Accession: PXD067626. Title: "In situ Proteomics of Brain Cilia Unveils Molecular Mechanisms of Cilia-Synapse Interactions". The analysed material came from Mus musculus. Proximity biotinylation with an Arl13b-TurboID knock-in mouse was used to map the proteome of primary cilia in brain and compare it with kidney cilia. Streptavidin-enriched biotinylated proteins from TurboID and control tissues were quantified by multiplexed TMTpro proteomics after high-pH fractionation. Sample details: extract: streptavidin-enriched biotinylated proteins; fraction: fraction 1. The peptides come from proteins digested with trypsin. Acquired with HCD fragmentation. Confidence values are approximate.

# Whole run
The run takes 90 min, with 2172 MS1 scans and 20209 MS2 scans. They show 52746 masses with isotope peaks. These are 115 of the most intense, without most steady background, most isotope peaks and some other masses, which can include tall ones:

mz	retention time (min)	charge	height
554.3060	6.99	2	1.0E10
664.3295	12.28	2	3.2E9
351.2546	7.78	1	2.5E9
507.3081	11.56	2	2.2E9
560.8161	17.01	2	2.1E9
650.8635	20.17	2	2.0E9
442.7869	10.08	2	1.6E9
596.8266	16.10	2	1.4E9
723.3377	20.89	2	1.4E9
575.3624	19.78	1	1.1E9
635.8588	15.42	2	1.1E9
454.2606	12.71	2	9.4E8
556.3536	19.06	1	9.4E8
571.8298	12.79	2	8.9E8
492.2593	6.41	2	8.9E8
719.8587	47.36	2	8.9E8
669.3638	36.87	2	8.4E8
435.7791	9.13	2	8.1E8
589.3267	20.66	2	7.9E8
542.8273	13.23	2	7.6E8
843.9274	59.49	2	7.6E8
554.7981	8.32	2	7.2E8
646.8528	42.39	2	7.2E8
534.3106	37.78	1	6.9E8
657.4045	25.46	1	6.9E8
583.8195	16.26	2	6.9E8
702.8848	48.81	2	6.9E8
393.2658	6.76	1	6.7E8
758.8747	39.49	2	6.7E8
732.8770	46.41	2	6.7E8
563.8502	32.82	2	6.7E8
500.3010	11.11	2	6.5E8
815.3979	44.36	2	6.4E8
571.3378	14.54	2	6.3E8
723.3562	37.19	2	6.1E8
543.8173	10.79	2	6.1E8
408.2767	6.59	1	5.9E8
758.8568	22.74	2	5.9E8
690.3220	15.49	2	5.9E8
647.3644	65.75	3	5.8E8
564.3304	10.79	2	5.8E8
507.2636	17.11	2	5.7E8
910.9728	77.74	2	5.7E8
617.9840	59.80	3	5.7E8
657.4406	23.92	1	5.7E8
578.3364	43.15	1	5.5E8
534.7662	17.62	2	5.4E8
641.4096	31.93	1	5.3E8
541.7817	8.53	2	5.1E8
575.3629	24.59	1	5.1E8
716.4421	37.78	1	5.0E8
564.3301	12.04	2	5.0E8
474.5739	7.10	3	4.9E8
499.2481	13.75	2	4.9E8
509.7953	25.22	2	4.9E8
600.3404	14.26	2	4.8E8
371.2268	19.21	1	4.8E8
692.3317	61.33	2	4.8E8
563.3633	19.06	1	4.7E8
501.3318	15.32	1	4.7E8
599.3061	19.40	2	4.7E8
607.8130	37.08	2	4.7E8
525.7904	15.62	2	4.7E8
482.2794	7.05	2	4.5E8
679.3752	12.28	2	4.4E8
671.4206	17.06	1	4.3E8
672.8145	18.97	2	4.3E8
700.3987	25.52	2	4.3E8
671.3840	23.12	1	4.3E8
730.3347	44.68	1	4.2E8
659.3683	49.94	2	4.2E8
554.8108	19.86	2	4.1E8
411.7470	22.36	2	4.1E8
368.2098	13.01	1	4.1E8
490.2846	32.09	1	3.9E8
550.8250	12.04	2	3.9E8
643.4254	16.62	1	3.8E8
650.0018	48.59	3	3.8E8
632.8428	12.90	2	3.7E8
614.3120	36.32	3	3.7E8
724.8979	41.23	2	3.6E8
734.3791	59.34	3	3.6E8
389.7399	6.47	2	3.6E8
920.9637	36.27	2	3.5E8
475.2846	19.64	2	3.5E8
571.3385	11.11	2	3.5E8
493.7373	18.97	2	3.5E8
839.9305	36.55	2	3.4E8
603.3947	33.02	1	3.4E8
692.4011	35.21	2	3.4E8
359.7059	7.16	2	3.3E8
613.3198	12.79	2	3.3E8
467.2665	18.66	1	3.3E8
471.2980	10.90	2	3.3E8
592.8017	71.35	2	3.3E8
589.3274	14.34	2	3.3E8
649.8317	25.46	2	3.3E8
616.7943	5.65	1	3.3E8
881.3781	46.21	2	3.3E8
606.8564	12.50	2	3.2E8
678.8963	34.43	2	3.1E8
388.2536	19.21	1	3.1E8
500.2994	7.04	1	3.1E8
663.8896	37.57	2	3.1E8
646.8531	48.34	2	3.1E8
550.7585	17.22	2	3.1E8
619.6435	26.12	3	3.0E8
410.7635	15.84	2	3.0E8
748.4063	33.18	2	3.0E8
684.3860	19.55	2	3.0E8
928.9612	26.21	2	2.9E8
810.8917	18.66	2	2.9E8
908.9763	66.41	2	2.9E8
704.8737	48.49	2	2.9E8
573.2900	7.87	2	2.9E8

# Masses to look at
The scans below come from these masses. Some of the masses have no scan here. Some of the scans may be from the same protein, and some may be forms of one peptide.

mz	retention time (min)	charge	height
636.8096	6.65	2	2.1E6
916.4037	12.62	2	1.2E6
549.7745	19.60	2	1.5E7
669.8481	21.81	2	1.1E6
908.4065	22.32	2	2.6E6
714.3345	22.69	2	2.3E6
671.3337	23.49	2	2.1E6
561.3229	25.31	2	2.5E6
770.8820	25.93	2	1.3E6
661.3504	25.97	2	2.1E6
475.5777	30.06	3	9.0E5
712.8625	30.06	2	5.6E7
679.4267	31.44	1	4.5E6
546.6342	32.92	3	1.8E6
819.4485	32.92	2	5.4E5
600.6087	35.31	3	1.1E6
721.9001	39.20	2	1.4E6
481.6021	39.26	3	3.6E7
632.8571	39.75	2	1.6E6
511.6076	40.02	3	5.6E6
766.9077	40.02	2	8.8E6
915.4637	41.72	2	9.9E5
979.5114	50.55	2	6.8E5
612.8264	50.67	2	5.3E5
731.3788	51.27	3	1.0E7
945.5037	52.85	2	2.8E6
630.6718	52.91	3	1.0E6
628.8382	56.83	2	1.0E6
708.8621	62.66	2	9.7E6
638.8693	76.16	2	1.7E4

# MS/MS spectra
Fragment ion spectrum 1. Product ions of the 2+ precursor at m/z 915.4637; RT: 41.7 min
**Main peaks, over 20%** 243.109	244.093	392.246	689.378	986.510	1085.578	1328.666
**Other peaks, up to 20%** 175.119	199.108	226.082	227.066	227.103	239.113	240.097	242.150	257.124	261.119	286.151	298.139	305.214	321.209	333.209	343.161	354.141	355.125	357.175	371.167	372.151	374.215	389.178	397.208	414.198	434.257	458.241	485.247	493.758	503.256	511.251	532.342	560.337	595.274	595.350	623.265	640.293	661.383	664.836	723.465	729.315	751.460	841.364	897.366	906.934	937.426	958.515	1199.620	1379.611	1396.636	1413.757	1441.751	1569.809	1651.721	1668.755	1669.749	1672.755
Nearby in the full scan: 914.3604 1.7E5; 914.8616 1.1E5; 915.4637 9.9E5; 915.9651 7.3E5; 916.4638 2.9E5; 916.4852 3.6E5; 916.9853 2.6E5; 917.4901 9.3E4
Candidate: [+304.2071]-SPAEPEAVNEIQQN
Confidence: confident
Identified fragments: 689.378 [b4]; 986.510 [b7]; 392.246 [b1]; 1328.666 [b10]; 1085.578 [b8]; 244.093 [y2-NH3]; 243.109 [y2-H2O]; 371.167 [y3-H2O]; 1441.751 [b11]; 298.139 [int. PAE]; 261.119 [y2]; 227.103 [int. EP]; 560.337 [b3]; 1199.620 [b9]; 640.293 [int. PEAVNE]; 372.151 [y3-NH3]; 661.383 [a4]; 357.175 [int. NEI]; 257.124 [int. QQ]; 1569.809 [b12]; 242.150 [int. IQ]; 389.178 [y3]; 305.214 [whole tag]; 343.161 [int. VNE]; 1413.757 [a11]; 532.342 [a3]; 958.515 [a7]; 595.274 [int. PAEPEA]; 199.108 [int. EP-CO]; 511.251 [int. PEAVN]; 397.208 [int. PEAV]; 414.198 [int. EAVN]

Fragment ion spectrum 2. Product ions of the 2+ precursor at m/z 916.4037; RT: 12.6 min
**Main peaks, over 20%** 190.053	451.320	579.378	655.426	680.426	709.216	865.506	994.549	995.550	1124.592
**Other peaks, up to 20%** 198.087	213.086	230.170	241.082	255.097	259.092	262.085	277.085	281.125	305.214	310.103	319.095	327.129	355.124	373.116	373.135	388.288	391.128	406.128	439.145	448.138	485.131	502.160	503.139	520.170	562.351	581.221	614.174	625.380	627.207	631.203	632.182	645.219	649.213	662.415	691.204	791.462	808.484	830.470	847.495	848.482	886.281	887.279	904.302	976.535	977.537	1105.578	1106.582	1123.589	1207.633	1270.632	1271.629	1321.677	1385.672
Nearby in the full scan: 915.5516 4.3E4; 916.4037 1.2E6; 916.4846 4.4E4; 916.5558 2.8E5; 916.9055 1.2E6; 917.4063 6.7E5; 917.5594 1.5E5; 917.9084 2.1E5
Candidate: [+42.0106]-M[+15.9949]EENM[+15.9949]EEGQTQK[+304.2071]
Confidence: confident
Identified fragments: 680.426 [y3]; 451.320 [y1]; 865.506 [y5]; 190.053 [b1]; 579.378 [y2]; 995.550 [y6 iso1]; 709.216 [b5]; 994.549 [y6]; 373.135 [int. EEN]; 259.092 [int. EE]; 262.085 [int. NM[+15.9949]]; 1123.589 [y7]; 562.351 [y2-NH3]; 848.482 [y5-NH3]; 241.082 [int. EE-H2O]; 355.124 [int. EEN-H2O]; 645.219 [b5-CH4SO]; 319.095 [b2]; 391.128 [int. ENM[+15.9949]]; 808.484 [y4]; 520.170 [int. EENM[+15.9949]]; 847.495 [y5-H2O]; 277.085 [int. M[+15.9949]E]; 305.214 [whole tag]; 255.097 [b2-CH4SO]; 976.535 [y6-H2O]; 1105.578 [y7-H2O]; 791.462 [y4-NH3]; 448.138 [b3]; 406.128 [int. M[+15.9949]EE]; 662.415 [y3-H2O]; 691.204 [b5-H2O]; 373.116 [int. ENM[+15.9949]-H2O]; 1270.632 [y8]

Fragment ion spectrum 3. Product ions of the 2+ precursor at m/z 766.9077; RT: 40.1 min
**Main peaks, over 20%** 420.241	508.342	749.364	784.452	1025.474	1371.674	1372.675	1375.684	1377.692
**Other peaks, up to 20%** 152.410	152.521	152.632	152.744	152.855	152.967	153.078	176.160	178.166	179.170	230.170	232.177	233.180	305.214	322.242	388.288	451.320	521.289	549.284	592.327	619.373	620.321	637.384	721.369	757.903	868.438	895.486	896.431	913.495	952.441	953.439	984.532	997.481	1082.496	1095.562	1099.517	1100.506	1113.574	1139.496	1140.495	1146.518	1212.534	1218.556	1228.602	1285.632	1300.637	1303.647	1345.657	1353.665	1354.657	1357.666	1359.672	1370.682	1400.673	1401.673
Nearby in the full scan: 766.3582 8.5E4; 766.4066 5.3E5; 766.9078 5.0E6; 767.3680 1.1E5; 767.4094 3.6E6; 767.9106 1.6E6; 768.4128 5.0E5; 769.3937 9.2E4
Candidate: [+304.2071]-DEAEFEGK[+304.2071]
Confidence: confident
Identified fragments: 1025.474 [b6]; 749.364 [b4]; 508.342 [y2]; 420.241 [b1]; 784.452 [y4]; 1113.574 [y7]; 896.431 [b5]; 549.284 [b2]; 637.384 [y3]; 984.532 [y6]; 757.903 [precursor-H2O 2+]; 620.321 [b3]; 913.495 [y5]; 1082.496 [b7]; 451.320 [y1]; 305.214 [whole tag]; 721.369 [a4]; 868.438 [a5]; 1095.562 [y7-H2O]; 521.289 [a2]; 997.481 [a6]; 592.327 [a3]; 895.486 [y5-H2O]; 619.373 [y3-H2O]

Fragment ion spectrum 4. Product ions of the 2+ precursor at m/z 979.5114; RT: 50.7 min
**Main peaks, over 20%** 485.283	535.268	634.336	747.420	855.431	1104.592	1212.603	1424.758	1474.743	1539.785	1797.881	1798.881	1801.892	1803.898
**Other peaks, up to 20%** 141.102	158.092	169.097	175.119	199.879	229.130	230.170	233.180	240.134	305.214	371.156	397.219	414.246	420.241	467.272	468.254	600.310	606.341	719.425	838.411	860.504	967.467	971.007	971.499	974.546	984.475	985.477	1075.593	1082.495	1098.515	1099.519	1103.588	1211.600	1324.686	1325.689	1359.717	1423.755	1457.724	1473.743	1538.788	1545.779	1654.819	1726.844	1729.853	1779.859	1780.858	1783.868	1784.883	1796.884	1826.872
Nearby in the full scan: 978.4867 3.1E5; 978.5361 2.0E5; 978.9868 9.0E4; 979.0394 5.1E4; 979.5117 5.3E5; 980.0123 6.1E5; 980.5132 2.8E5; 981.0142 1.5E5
Candidate: [+304.2071]-DDVILNEPSADAPAAR
Confidence: confident
Identified fragments: 485.283 [y5]; 535.268 [b2]; 855.431 [y9]; 747.420 [b4]; 634.336 [b3]; 1104.592 [b7 iso1]; 1103.588 [b7]; 175.119 [y1]; 860.504 [b5]; 1099.519 [y11 iso1]; 420.241 [b1]; 1211.600 [y12]; 1098.515 [y11]; 414.246 [y4]; 974.546 [b6]; 397.219 [y4-NH3]; 1423.755 [y14]; 1473.743 [b11]; 985.477 [y10 iso1]; 1324.686 [y13]; 984.475 [y10]; 719.425 [a4]; 169.097 [int. AP]; 1538.788 [y15]; 371.156 [int. PSAD]; 606.341 [a3]; 468.254 [y5-NH3]; 240.134 [int. APA]; 305.214 [whole tag]; 1075.593 [a7]; 229.130 [y2-NH3]; 158.092 [y1-NH3]; 838.411 [y9-NH3]; 600.310 [y6]; 141.102 [int. AP-CO]

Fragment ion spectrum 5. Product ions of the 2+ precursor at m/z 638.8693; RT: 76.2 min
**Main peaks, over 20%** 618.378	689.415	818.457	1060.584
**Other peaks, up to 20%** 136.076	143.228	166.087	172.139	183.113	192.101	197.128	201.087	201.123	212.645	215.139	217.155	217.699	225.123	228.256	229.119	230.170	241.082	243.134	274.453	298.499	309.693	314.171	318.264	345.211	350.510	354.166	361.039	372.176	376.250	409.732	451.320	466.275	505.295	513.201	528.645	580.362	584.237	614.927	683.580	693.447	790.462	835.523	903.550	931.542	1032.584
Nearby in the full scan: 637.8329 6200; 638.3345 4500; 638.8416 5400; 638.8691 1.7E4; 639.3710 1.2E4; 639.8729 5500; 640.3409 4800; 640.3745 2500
Candidate: [+304.2071]-AELAELEVV
Confidence: confident
Identified fragments: 818.457 [b5]; 689.415 [b4]; 1060.584 [b7]; 618.378 [b3]; 931.542 [b6]; 243.134 [int. EL]; 217.155 [y2]; 505.295 [b2]; 201.087 [int. AE]; 215.139 [int. EL-CO]; 201.123 [int. EV-CO]; 225.123 [int. EL-H2O]; 376.250 [b1]; 790.462 [a5]; 1032.584 [a7]; 903.550 [a6]; 314.171 [int. ELA]; 354.166 [int. ELE-H2O]; 372.176 [int. ELE]; 229.119 [int. EV]

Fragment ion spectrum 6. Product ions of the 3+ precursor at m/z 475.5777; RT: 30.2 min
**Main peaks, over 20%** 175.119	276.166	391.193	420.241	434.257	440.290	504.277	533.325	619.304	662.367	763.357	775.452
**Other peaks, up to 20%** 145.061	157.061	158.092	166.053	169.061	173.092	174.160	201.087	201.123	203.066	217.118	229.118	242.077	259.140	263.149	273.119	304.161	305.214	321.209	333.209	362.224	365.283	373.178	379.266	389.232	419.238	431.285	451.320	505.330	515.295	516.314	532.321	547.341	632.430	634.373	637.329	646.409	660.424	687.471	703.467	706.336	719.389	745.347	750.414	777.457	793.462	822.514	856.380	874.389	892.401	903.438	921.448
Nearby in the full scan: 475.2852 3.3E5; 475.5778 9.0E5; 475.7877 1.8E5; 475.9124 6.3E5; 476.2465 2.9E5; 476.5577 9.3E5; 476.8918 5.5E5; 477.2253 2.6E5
Candidate: [+304.2071]-DLEGSDIDTR
Confidence: confident
Identified fragments: 276.166 [y2]; 533.325 [b2]; 420.241 [b1]; 763.357 [y7]; 175.119 [y1]; 391.193 [y3]; 662.367 [b3]; 619.304 [y5]; 504.277 [y4]; 719.389 [b4]; 706.336 [y6]; 745.347 [y7-H2O]; 921.448 [b6]; 201.123 [int. DI-CO]; 505.330 [a2]; 158.092 [y1-NH3]; 874.389 [y8-H2O]; 634.373 [a3]; 259.140 [y2-NH3]; 903.438 [b6-H2O]; 145.061 [int. GS]; 203.066 [int. SD]; 305.214 [whole tag]; 892.401 [y8]; 229.118 [int. DI]

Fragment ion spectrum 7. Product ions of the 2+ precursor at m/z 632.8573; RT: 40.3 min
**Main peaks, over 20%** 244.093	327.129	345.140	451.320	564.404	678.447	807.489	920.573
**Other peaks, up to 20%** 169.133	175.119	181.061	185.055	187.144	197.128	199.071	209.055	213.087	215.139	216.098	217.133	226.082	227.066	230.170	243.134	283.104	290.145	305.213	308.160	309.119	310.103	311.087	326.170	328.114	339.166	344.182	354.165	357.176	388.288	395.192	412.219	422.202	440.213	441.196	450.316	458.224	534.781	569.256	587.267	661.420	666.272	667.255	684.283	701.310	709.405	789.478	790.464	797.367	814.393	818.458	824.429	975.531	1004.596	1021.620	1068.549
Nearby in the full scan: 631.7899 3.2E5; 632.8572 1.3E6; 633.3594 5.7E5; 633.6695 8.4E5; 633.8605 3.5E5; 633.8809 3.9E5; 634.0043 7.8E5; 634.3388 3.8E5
Candidate: NETLENLK[+304.2071]
Confidence: confident
Identified fragments: 451.320 [y1]; 678.447 [y3]; 807.489 [y4]; 244.093 [b2]; 327.129 [b3-H2O]; 564.404 [y2]; 920.573 [y5]; 345.140 [b3]; 440.213 [b4-H2O]; 226.082 [b2-H2O]; 1021.620 [y6]; 789.478 [y4-H2O]; 187.144 [int. TL-CO]; 216.098 [a2]; 790.464 [y4-NH3]; 215.139 [int. TL]; 661.420 [y3-NH3]; 587.267 [b5]; 458.224 [b4]; 344.182 [int. ETL]; 328.114 [b3-NH3]; 227.066 [b2-NH3]; 814.393 [b7]; 357.176 [int. LEN]; 701.310 [b6]; 305.213 [whole tag]; 326.170 [int. ETL-H2O]; 569.256 [b5-H2O]; 243.134 [int. LE]; 441.196 [b4-NH3]; 1004.596 [y6-NH3]; 684.283 [b6-NH3]; 797.367 [b7-NH3]; 339.166 [int. LEN-H2O]; 197.128 [int. TL-H2O]

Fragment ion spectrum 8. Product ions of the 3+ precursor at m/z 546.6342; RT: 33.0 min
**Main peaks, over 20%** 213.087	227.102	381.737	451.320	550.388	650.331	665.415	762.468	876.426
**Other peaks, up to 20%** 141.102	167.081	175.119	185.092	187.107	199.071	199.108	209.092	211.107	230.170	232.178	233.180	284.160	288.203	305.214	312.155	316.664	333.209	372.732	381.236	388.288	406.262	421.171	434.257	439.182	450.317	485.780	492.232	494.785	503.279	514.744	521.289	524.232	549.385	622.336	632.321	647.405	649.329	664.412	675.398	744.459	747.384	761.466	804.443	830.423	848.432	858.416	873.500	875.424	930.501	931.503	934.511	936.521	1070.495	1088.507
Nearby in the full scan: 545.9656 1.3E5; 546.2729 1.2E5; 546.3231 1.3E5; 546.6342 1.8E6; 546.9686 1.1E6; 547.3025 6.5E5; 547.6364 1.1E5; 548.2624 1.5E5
Candidate: [+304.2071]-ESEPEPDVK[+304.2071]
Confidence: confident
Identified fragments: 650.331 [b3]; 876.426 [b5]; 451.320 [y1]; 381.737 [y4 2+]; 762.468 [y4]; 213.087 [int. PD]; 550.388 [y2]; 665.415 [y3]; 227.102 [int. EP]; 848.432 [a5]; 185.092 [int. PD-CO]; 434.257 [b1]; 199.108 [int. EP-CO]; 622.336 [a3]; 521.289 [b2]; 312.155 [int. PDV]; 632.321 [b3-H2O]; 747.384 [b4]; 1088.507 [b7]; 485.780 [y6-H2O 2+]; 873.500 [y5-H2O]; 305.214 [whole tag]; 503.279 [b2-H2O]; 858.416 [b5-H2O]; 372.732 [y4-H2O 2+]; 494.785 [y6 2+]; 647.405 [y3-H2O]; 1070.495 [b7-H2O]; 744.459 [y4-H2O]; 439.182 [int. PEPD]; 209.092 [int. EP-H2O]; 333.209 [y3 2+]; 406.262 [a1]

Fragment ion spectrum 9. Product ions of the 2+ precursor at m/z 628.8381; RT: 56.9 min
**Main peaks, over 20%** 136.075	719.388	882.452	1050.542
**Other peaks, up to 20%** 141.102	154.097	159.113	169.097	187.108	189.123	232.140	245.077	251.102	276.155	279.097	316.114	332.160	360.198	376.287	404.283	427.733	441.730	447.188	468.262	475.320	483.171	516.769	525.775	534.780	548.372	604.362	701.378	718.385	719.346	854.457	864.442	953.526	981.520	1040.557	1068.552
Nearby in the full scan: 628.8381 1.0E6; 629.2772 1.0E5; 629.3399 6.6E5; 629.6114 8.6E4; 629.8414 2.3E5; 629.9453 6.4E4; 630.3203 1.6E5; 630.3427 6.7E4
Candidate: [+304.2071]-VAEDYVSVA
Confidence: confident
Identified fragments: 719.388 [b4]; 882.452 [b5]; 136.075 [Imm-Y]; 1050.542 [b7-H2O]; 159.113 [int. VS-CO]; 981.520 [b6]; 187.108 [int. VS]; 604.362 [b3]; 404.283 [b1]; 1068.552 [b7]; 475.320 [b2]; 189.123 [y2]; 854.457 [a5]; 169.097 [int. VS-H2O]; 953.526 [a6]; 864.442 [b5-H2O]; 251.102 [int. DY-CO]; 316.114 [int. AED]; 276.155 [y3]; 701.378 [b4-H2O]; 376.287 [a1]; 279.097 [int. DY]; 245.077 [int. ED]; 1040.557 [a7]

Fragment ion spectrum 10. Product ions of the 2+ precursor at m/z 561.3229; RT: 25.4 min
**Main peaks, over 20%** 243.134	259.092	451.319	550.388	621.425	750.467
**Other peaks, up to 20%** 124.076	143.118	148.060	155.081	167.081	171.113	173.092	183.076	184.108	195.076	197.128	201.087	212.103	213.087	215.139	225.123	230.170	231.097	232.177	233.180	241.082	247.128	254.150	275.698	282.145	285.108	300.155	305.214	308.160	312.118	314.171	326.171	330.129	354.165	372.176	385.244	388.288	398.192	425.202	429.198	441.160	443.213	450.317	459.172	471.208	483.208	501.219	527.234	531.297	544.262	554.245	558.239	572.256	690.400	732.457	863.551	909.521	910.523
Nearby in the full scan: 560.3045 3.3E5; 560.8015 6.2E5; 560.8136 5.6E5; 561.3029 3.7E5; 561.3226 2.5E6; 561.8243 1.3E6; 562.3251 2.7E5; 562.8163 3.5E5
Candidate: EEIEAVK[+304.2071]
Confidence: confident
Identified fragments: 451.319 [y1]; 550.388 [y2]; 621.425 [y3]; 259.092 [b2]; 750.467 [y4]; 243.134 [int. EI]; 354.165 [b3-H2O]; 241.082 [b2-H2O]; 231.097 [a2]; 314.171 [int. IEA]; 732.457 [y4-H2O]; 863.551 [y5]; 483.208 [b4-H2O]; 372.176 [b3]; 215.139 [int. EI-CO]; 201.087 [int. EA]; 572.256 [b5]; 501.219 [b4]; 554.245 [b5-H2O]; 305.214 [whole tag]; 544.262 [a5]; 183.076 [int. EA-H2O]; 225.123 [int. EI-H2O]; 443.213 [int. EIEA]; 143.118 [int. AV-CO]; 173.092 [int. EA-CO]; 282.145 [int. EAV-H2O]; 171.113 [int. AV]; 300.155 [int. EAV]

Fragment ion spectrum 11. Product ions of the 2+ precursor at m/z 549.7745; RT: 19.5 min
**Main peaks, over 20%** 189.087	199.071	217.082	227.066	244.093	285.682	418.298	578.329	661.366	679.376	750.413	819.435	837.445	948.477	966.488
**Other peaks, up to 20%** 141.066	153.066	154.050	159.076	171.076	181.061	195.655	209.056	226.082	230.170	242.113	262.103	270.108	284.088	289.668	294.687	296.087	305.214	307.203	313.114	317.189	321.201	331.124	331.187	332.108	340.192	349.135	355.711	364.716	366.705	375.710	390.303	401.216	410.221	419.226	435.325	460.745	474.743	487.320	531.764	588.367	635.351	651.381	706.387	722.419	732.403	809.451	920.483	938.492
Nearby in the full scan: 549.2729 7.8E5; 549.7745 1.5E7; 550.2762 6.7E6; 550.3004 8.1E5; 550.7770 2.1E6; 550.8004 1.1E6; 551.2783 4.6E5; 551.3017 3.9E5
Candidate: [+304.2071]-IC[+57.0215]TASEN
Confidence: confident
Identified fragments: 750.413 [b4]; 679.376 [b3]; 837.445 [b5]; 966.488 [b6]; 418.298 [b1]; 819.435 [b5-H2O]; 578.329 [b2]; 244.093 [y2-H2O]; 217.082 [int. SE]; 661.366 [b3-H2O]; 199.071 [int. SE-H2O]; 189.087 [int. SE-CO]; 948.477 [b6-H2O]; 722.419 [a4]; 732.403 [b4-H2O]; 938.492 [a6]; 349.135 [y3]; 809.451 [a5]; 262.103 [y2]; 331.124 [y3-H2O]; 390.303 [a1]; 651.381 [a3]; 305.214 [whole tag]; 332.108 [y3-NH3]; 159.076 [int. AS]; 141.066 [int. AS-H2O]

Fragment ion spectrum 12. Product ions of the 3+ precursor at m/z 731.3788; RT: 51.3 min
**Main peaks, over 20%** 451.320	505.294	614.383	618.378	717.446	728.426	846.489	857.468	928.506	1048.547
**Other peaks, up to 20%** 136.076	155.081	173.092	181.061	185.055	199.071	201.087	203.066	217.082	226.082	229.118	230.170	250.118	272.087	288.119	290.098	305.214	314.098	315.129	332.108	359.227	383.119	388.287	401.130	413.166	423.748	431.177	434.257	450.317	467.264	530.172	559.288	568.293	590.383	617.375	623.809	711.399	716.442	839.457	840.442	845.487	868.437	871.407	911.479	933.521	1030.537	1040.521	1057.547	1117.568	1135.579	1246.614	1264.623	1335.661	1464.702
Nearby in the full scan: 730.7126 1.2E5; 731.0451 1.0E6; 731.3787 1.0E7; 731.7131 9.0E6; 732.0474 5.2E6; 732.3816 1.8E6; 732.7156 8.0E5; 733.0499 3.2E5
Candidate: [+304.2071]-EAIVESDSEAENYK[+304.2071]
Confidence: confident
Identified fragments: 618.378 [b3]; 717.446 [b4]; 451.320 [y1]; 846.489 [b5]; 614.383 [y2]; 728.426 [y3]; 1048.547 [b7]; 857.468 [y4]; 505.294 [b2]; 928.506 [y5]; 199.071 [int. ES-H2O]; 1264.623 [b9]; 840.442 [y4-NH3]; 217.082 [int. ES]; 272.087 [int. SDS-H2O]; 711.399 [y3-NH3]; 933.521 [b6]; 314.098 [int. ESD-H2O]; 1135.579 [b8]; 434.257 [b1]; 911.479 [y5-NH3]; 1117.568 [b8-H2O]; 229.118 [int. VE]; 201.087 [int. EA]; 136.076 [Imm-Y]; 1335.661 [b10]; 1246.614 [b9-H2O]; 305.214 [whole tag]; 839.457 [y4-H2O]; 332.108 [int. ESD]; 203.066 [int. SD]; 590.383 [a3]; 173.092 [int. EA-CO]; 288.119 [int. SEA]; 290.098 [int. SDS]; 1464.702 [b11]; 1030.537 [b7-H2O]; 315.129 [int. AEN]; 1040.521 [y6-NH3]; 1057.547 [y6]; 431.177 [int. VESD]; 185.055 [int. SD-H2O]

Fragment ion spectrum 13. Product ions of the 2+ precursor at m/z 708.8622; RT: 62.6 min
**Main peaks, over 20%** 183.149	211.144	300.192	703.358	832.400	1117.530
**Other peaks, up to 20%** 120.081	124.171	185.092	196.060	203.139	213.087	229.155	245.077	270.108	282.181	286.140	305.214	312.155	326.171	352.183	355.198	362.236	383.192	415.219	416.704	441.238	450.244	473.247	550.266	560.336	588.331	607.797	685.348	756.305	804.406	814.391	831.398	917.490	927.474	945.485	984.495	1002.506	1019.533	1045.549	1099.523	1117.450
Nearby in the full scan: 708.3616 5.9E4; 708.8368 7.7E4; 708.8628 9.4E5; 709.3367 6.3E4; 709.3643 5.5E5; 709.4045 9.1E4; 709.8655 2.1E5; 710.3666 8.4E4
Candidate: [+304.2071]-GPEDEIGDPLA
Confidence: confident
Identified fragments: 1117.530 [b8]; 832.400 [b5]; 300.192 [y3]; 183.149 [int. PL-CO]; 211.144 [int. PL]; 703.358 [b4]; 945.485 [b6]; 588.331 [b3]; 1002.506 [b7]; 1099.523 [b8-H2O]; 362.236 [b1]; 203.139 [y2]; 917.490 [a6]; 804.406 [a5]; 270.108 [int. GDP]; 286.140 [int. IGD]; 245.077 [int. ED]; 383.192 [int. IGDP]; 814.391 [b5-H2O]; 185.092 [int. DP-CO]; 415.219 [y4]; 326.171 [int. DPL]; 927.474 [b6-H2O]; 213.087 [int. DP]; 984.495 [b7-H2O]; 305.214 [whole tag]; 560.336 [a3]; 282.181 [y3-H2O]; 685.348 [b4-H2O]

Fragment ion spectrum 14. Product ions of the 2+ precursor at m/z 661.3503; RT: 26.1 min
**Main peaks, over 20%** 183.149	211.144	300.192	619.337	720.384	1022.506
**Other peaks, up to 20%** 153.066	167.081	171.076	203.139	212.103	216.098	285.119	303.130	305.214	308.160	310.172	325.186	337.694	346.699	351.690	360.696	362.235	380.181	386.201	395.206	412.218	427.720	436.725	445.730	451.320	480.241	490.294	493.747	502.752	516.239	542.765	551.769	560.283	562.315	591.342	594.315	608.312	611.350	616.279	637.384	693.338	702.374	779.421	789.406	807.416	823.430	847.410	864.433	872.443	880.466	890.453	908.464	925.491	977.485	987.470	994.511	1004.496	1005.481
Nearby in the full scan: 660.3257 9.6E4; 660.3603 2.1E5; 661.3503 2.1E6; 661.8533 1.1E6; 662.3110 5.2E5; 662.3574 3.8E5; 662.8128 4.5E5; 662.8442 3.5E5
Candidate: [+304.2071]-GQETSTNPIA
Confidence: confident
Identified fragments: 1022.506 [b7]; 183.149 [int. PI-CO]; 300.192 [y3]; 720.384 [b4]; 619.337 [b3]; 211.144 [int. PI]; 908.464 [b6]; 890.453 [b6-H2O]; 807.416 [b5]; 1004.496 [b7-H2O]; 490.294 [b2]; 994.511 [a7]; 789.406 [b5-H2O]; 1005.481 [b7-NH3]; 203.139 [y2]; 702.374 [b4-H2O]; 216.098 [int. TN]; 362.235 [b1]; 325.186 [int. NPI]; 880.466 [a6]; 305.214 [whole tag]; 212.103 [int. NP]; 303.130 [int. STN]; 591.342 [a3]; 285.119 [int. STN-H2O]; 779.421 [a5]

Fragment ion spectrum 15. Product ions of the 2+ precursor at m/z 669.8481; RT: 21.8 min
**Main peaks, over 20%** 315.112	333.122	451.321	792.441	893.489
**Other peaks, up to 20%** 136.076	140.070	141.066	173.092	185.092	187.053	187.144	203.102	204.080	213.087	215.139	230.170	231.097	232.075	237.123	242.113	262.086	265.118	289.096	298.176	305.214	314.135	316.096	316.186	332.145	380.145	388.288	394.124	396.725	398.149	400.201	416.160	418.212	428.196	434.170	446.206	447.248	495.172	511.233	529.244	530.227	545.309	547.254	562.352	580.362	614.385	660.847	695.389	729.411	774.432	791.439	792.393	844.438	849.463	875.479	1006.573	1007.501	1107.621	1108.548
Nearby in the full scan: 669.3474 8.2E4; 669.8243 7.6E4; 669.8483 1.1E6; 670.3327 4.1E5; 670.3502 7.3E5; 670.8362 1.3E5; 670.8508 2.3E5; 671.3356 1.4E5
Candidate: C[+57.0215]ATITPDEK[+304.2071]
Confidence: confident
Identified fragments: 792.441 [y4]; 893.489 [y5]; 315.112 [b3-H2O]; 333.122 [b3]; 451.321 [y1]; 232.075 [b2]; 580.362 [y2]; 204.080 [a2]; 428.196 [b4-H2O]; 695.389 [y3]; 1006.573 [y6]; 396.725 [y4 2+]; 529.244 [b5-H2O]; 215.139 [int. TI]; 187.144 [int. TI-CO]; 314.135 [int. TPD]; 447.248 [y5 2+]; 316.186 [int. TIT]; 1107.621 [y7]; 547.254 [b5]; 418.212 [a4]; 213.087 [int. PD]; 660.847 [precursor-H2O 2+]; 875.479 [y5-H2O]; 298.176 [int. TIT-H2O]; 774.432 [y4-H2O]; 562.352 [y2-H2O]; 305.214 [whole tag]; 545.309 [y7-H2O 2+]; 446.206 [b4]; 173.092 [int. AT]; 185.092 [int. PD-CO]

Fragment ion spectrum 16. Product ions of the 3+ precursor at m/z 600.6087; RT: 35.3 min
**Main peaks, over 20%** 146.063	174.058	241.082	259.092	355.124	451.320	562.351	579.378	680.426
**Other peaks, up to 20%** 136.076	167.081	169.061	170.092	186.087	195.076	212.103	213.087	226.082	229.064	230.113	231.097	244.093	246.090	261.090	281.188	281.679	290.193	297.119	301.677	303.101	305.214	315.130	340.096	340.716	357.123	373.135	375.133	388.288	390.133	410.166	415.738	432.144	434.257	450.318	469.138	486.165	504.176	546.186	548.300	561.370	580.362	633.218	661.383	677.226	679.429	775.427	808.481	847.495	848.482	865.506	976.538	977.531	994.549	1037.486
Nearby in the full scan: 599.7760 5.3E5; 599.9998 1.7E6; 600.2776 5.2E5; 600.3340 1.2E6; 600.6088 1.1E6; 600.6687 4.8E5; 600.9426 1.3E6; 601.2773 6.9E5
Against scan 2, the neutral mass is about 31.99 Da lighter. The peaks in common include that scan's y1, y2, y3, y4, y5 and y6. Moved by the same mass: scan 2's b5 to 677.226.
Candidate: [+42.0106]-MEENMEEGQTQK[+304.2071]
Confidence: confident
Identified fragments: 451.320 [y1]; 680.426 [y3]; 579.378 [y2]; 146.063 [a1]; 174.058 [b1]; 259.092 [int. EE]; 562.351 [y2-NH3]; 355.124 [int. EEN-H2O]; 241.082 [int. EE-H2O]; 865.506 [y5]; 303.101 [b2]; 373.135 [int. EEN]; 186.087 [int. GQ]; 230.113 [int. QT]; 246.090 [int. NM]; 305.214 [whole tag]; 261.090 [int. ME]; 994.549 [y6]; 231.097 [int. EE-CO]; 375.133 [int. ENM]; 244.093 [int. EN]; 677.226 [b5]; 432.144 [b3]; 847.495 [y5-H2O]; 546.186 [b4]; 504.176 [int. EENM]; 297.119 [int. EGQ-H2O]; 281.679 [y2-NH3 2+]; 808.481 [y4]; 226.082 [int. EN-H2O]; 848.482 [y5-NH3]; 340.716 [y3 2+]; 561.370 [y2-H2O]; 315.130 [int. EGQ]; 976.538 [y6-H2O]; 390.133 [int. MEE]; 212.103 [int. QT-H2O]; 290.193 [y2 2+]; 357.123 [int. ENM-H2O]

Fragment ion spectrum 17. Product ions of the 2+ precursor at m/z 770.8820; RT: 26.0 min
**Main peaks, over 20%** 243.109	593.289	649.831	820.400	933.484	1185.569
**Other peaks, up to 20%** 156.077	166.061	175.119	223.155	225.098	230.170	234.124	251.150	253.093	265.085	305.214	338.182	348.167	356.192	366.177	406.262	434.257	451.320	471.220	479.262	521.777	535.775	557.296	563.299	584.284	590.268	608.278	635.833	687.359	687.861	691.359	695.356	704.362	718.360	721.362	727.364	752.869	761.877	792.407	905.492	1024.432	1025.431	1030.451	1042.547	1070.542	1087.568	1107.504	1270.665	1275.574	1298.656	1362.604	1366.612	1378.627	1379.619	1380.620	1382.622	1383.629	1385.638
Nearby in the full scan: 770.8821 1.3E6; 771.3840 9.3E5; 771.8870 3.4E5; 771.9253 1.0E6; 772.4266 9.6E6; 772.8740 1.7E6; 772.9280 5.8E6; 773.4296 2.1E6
Candidate: [+304.2071]-EEQELHDIHS
Confidence: confident
Identified fragments: 593.289 [b7 2+]; 1185.569 [b7]; 933.484 [b5]; 243.109 [y2]; 820.400 [b4]; 649.831 [b8 2+]; 718.360 [b9 2+]; 1298.656 [b8]; 225.098 [y2-H2O]; 253.093 [int. HD]; 761.877 [precursor-H2O 2+]; 356.192 [y3]; 535.775 [b6 2+]; 251.150 [int. LH]; 366.177 [int. LHD]; 691.359 [b3]; 1070.542 [b6]; 608.278 [y5]; 434.257 [b1]; 563.299 [b2]; 338.182 [y3-H2O]; 471.220 [y4]; 792.407 [a4]; 721.362 [y6]; 584.284 [b7-H2O 2+]; 1042.547 [a6]; 1270.665 [a8]; 905.492 [a5]; 1107.504 [y9]; 223.155 [int. LH-CO]; 590.268 [y5-H2O]; 406.262 [a1]; 479.262 [int. LHDI]; 305.214 [whole tag]

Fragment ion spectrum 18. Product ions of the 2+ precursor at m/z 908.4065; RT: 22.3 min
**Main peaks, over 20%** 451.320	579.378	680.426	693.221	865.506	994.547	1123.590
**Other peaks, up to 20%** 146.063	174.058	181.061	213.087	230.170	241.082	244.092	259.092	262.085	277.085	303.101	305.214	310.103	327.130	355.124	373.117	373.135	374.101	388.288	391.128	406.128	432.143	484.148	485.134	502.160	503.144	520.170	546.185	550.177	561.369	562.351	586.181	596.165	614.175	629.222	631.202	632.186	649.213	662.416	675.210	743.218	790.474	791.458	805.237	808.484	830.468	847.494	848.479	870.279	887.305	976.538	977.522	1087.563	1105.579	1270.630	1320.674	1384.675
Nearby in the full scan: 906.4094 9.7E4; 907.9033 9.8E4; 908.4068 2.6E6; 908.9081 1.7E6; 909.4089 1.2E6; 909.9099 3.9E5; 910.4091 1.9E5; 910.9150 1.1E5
Compared with scan 2, this peptide measures about 15.99 Da lighter. Recurring here: that scan's y1, y2, y3, y4, y5, y6, y7 and y8. Moved by the same mass: scan 2's b1 to 174.058, b2 to 303.101, b3 to 432.143, b5 to 693.221.
Candidate: [+42.0106]-MEENM[+15.9949]EEGQTQK[+304.2071]
Confidence: confident
Identified fragments: 680.426 [y3]; 865.506 [y5]; 451.320 [y1]; 579.378 [y2]; 994.547 [y6]; 693.221 [b5]; 1123.590 [y7]; 808.484 [y4]; 174.058 [b1]; 259.092 [int. EE]; 848.479 [y5-NH3]; 355.124 [int. EEN-H2O]; 520.170 [int. EENM[+15.9949]]; 391.128 [int. ENM[+15.9949]]; 562.351 [y2-NH3]; 303.101 [b2]; 277.085 [int. M[+15.9949]E]; 976.538 [y6-H2O]; 241.082 [int. EE-H2O]; 262.085 [int. NM[+15.9949]]; 675.210 [b5-H2O]; 847.494 [y5-H2O]; 1105.579 [y7-H2O]; 629.222 [b5-CH4SO]; 146.063 [a1]; 546.185 [b4]; 432.143 [b3]; 373.135 [int. EEN]; 791.458 [y4-NH3]; 406.128 [int. M[+15.9949]EE]; 373.117 [int. ENM[+15.9949]-H2O]; 305.214 [whole tag]; 790.474 [y4-H2O]; 561.369 [y2-H2O]; 977.522 [y6-NH3]; 1270.630 [y8]; 805.237 [b6-NH3]; 1320.674 [y9-CH4SO]; 662.416 [y3-H2O]; 887.305 [b7-CH4SO]; 244.092 [int. EN]; 1384.675 [y9]

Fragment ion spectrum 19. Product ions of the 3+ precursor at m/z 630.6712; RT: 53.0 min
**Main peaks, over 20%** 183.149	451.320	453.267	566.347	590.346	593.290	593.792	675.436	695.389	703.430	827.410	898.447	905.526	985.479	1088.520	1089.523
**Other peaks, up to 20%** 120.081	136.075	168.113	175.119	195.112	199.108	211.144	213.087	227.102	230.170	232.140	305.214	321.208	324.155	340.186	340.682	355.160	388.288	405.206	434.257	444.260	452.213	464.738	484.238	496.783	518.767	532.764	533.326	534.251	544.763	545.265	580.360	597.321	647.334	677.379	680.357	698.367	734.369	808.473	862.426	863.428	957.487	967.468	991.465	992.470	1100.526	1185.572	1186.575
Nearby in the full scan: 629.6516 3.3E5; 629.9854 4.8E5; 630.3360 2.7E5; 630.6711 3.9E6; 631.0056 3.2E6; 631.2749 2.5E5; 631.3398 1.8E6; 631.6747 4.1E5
Candidate: [+304.2071]-EYTEASPLEDK[+304.2071]
Confidence: confident
Identified fragments: 695.389 [y3]; 985.479 [b6]; 451.320 [y1]; 566.347 [y2]; 827.410 [b4]; 453.267 [y5 2+]; 898.447 [b5]; 905.526 [y5]; 808.473 [y4]; 967.468 [b6-H2O]; 434.257 [b1]; 698.367 [b3]; 680.357 [b3-H2O]; 597.321 [b2]; 136.075 [Imm-Y]; 957.487 [a6]; 305.214 [whole tag]; 677.379 [y3-H2O]; 340.186 [int. PLE]; 444.260 [y5-H2O 2+]; 496.783 [y6 2+]

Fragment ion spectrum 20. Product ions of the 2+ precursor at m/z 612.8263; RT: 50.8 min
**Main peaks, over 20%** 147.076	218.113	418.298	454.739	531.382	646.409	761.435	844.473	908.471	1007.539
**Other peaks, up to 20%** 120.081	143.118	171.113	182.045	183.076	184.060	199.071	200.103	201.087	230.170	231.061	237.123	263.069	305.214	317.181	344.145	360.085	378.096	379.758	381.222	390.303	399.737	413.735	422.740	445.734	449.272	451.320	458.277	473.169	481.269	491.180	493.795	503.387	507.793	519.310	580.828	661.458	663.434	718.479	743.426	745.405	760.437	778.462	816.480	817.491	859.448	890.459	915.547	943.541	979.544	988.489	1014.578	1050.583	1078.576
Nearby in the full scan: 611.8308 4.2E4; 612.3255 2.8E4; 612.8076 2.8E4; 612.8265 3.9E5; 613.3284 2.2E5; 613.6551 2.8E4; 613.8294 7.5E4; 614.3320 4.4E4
Candidate: [+304.2071]-LIDDM[+15.9949]VAQ
Confidence: confident
Identified fragments: 908.471 [b5]; 761.435 [b4]; 147.076 [y1]; 218.113 [y2]; 531.382 [b2]; 1007.539 [b6]; 418.298 [b1]; 646.409 [b3]; 844.473 [b5-CH4SO]; 1078.576 [b7]; 943.541 [b6-CH4SO]; 201.087 [y2-NH3]; 378.096 [int. DDM[+15.9949]]; 979.544 [a6]; 1014.578 [b7-CH4SO]; 263.069 [int. DM[+15.9949]]; 231.061 [int. DD]; 390.303 [a1]; 344.145 [int. IDD]; 743.426 [b4-H2O]; 305.214 [whole tag]; 491.180 [int. IDDM[+15.9949]]; 580.828 [precursor-CH4SO 2+]; 200.103 [y2-H2O]; 890.459 [b5-H2O]; 1050.583 [a7]; 317.181 [y3]; 503.387 [a2]; 171.113 [int. VA]; 143.118 [int. VA-CO]

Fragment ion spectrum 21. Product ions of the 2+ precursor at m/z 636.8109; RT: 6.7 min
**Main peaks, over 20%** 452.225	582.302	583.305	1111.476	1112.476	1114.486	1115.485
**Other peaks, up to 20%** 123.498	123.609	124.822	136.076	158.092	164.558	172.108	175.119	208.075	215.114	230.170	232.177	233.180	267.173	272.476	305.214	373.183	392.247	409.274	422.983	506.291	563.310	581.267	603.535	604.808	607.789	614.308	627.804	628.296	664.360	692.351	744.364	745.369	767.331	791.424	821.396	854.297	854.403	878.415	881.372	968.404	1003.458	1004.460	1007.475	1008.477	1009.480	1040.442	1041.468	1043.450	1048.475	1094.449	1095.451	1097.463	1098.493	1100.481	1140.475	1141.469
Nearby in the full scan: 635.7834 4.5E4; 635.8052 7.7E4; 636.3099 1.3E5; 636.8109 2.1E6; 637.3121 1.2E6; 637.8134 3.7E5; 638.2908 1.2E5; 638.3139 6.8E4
Candidate: [+304.2071]-SNGEEGYGR
Confidence: confident
Identified fragments: 452.225 [y4]; 175.119 [y1]; 821.396 [b5]; 581.267 [y5]; 878.415 [b6]; 692.351 [b4]; 136.076 [Imm-Y]; 627.804 [precursor-H2O 2+]; 628.296 [precursor-NH3 2+]; 158.092 [y1-NH3]; 215.114 [y2-NH3]; 392.247 [b1]; 767.331 [y7]; 305.214 [whole tag]; 881.372 [y8]; 664.360 [a4]; 1098.493 [b8]; 506.291 [b2]; 563.310 [b3]

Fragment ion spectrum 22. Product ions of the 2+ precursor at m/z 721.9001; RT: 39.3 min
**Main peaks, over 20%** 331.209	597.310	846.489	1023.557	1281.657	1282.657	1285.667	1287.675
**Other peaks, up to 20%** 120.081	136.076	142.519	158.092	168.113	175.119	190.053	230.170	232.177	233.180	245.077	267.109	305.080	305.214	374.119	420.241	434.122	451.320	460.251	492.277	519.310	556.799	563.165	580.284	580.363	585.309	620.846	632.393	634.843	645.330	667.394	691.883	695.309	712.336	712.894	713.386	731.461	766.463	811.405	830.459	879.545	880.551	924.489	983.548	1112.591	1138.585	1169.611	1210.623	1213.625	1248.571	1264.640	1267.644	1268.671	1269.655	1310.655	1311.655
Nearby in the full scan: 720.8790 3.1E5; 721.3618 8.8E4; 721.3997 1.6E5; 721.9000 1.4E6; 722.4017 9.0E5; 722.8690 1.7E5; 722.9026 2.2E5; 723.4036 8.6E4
Candidate: [+304.2071]-DVLVDHEGVR
Confidence: confident
Identified fragments: 597.310 [y5]; 846.489 [b5]; 1023.557 [y9]; 331.209 [y3]; 420.241 [b1]; 175.119 [y1]; 713.386 [precursor-NH3 2+]; 712.894 [precursor-H2O 2+]; 632.393 [b3]; 519.310 [b2]; 924.489 [y8]; 731.461 [b4]; 585.309 [b8 2+]; 1112.591 [b7]; 1268.671 [b9]; 556.799 [b7 2+]; 712.336 [y6]; 634.843 [b9 2+]; 811.405 [y7]; 983.548 [b6]; 580.284 [y5-NH3]; 305.214 [whole tag]; 460.251 [y4]; 267.109 [int. HE]; 158.092 [y1-NH3]; 492.277 [b6 2+]; 695.309 [y6-NH3]; 1169.611 [b8]

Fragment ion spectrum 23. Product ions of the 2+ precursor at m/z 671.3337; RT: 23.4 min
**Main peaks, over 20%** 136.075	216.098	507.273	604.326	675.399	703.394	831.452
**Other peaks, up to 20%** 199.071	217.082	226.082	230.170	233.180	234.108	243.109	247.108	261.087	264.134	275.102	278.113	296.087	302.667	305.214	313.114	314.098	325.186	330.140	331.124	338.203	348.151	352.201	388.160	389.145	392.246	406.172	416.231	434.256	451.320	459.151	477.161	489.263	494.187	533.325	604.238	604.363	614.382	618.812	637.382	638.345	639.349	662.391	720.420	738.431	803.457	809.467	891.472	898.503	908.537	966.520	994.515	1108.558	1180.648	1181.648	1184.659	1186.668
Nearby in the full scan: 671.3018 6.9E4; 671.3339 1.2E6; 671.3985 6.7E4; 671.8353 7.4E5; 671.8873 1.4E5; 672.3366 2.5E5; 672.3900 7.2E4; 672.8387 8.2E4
Candidate: [+304.2071]-SDPVQYNQS
Confidence: confident
Identified fragments: 831.452 [b5]; 703.394 [b4]; 507.273 [b2]; 136.075 [Imm-Y]; 604.326 [b3]; 216.098 [y2-H2O]; 675.399 [a4]; 994.515 [b6]; 1108.558 [b7]; 243.109 [int. NQ]; 803.457 [a5]; 278.113 [int. YN]; 217.082 [y2-NH3]; 234.108 [y2]; 406.172 [int. QYN]; 392.246 [b1]; 966.520 [a6]; 331.124 [y3-NH3]; 348.151 [y3]; 494.187 [y4-NH3]; 325.186 [int. PVQ]; 305.214 [whole tag]; 330.140 [y3-H2O]; 489.263 [b2-H2O]

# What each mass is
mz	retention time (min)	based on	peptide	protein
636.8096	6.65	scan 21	[+304.2071]-SNGEEGYGR	Anapc5
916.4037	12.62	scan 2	[+42.0106]-M[+15.9949]EENM[+15.9949]EEGQTQK[+304.2071]	Gpm6a
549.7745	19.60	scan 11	[+304.2071]-IC[+57.0215]TASEN	Gpm6a
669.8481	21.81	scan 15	C[+57.0215]ATITPDEK[+304.2071]	Idh1
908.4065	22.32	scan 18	[+42.0106]-MEENM[+15.9949]EEGQTQK[+304.2071]	Gpm6a
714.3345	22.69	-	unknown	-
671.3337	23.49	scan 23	[+304.2071]-SDPVQYNQS	Vps13a
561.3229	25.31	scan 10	EEIEAVK[+304.2071]	Gda (or a close relative)
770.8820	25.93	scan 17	[+304.2071]-EEQELHDIHS	Gpm6a
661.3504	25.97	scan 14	[+304.2071]-GQETSTNPIA	Idh1
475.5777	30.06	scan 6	[+304.2071]-DLEGSDIDTR	Cse1l
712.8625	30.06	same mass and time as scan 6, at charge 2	[+304.2071]-DLEGSDIDTR	Cse1l
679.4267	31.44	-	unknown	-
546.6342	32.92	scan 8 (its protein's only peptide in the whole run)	[+304.2071]-ESEPEPDVK[+304.2071]	Akap10 (rests on one peptide)
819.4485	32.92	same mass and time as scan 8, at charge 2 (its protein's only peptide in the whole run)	[+304.2071]-ESEPEPDVK[+304.2071]	Akap10 (rests on one peptide)
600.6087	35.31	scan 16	[+42.0106]-MEENMEEGQTQK[+304.2071]	Gpm6a
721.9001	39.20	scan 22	[+304.2071]-DVLVDHEGVR	QNG1
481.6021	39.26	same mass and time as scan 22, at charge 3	[+304.2071]-DVLVDHEGVR	QNG1
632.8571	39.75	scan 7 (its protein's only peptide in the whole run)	NETLENLK[+304.2071]	Plcl2 (rests on one peptide)
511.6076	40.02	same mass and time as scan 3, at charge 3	[+304.2071]-DEAEFEGK[+304.2071]	QNG1
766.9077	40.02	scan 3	[+304.2071]-DEAEFEGK[+304.2071]	QNG1
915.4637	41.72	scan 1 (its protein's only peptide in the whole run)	[+304.2071]-SPAEPEAVNEIQQN	Inpp5f (rests on one peptide)
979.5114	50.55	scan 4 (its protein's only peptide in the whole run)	[+304.2071]-DDVILNEPSADAPAAR	Itm2b (rests on one peptide)
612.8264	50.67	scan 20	[+304.2071]-LIDDM[+15.9949]VAQ	Idh1 (or a close relative)
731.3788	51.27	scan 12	[+304.2071]-EAIVESDSEAENYK[+304.2071]	Vps13a
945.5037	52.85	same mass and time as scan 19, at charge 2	[+304.2071]-EYTEASPLEDK[+304.2071]	Vps13a
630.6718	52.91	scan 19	[+304.2071]-EYTEASPLEDK[+304.2071]	Vps13a
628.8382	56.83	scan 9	[+304.2071]-VAEDYVSVA	Rab24
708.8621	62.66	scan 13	[+304.2071]-GPEDEIGDPLA	Lrp1
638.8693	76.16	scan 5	[+304.2071]-AELAELEVV	Vps13a

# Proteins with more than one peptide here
- Scans 2, 11, 16, 17 and 18: 3 peptides of Neuronal membrane glycoprotein M6-a (Gpm6a, P35802). These scans cover residues 1-12, 191-197 and 258-267 of its 278 residues.
- Scans 3 and 22: 2 peptides of Queuosine 5'-phosphate N-glycosylase/hydrolase (QNG1, G3X8U3). These scans cover residues 20-29 and 192-199 of its 338 residues.
- Scans 5, 12, 19 and 23: 4 peptides of Intermembrane lipid transfer protein VPS13A (Vps13a, Q5H8C4). These scans cover residues 1805-1818, 2415-2423, 2510-2518 and 2576-2586 of its 3166 residues.
- Scans 14, 15 and 20: 3 peptides of Isocitrate dehydrogenase [NADP] cytoplasmic (Idh1, O88844). These scans cover residues 73-81, 250-257 and 322-331 of its 414 residues. 1 of the peptides could also come from a close relative.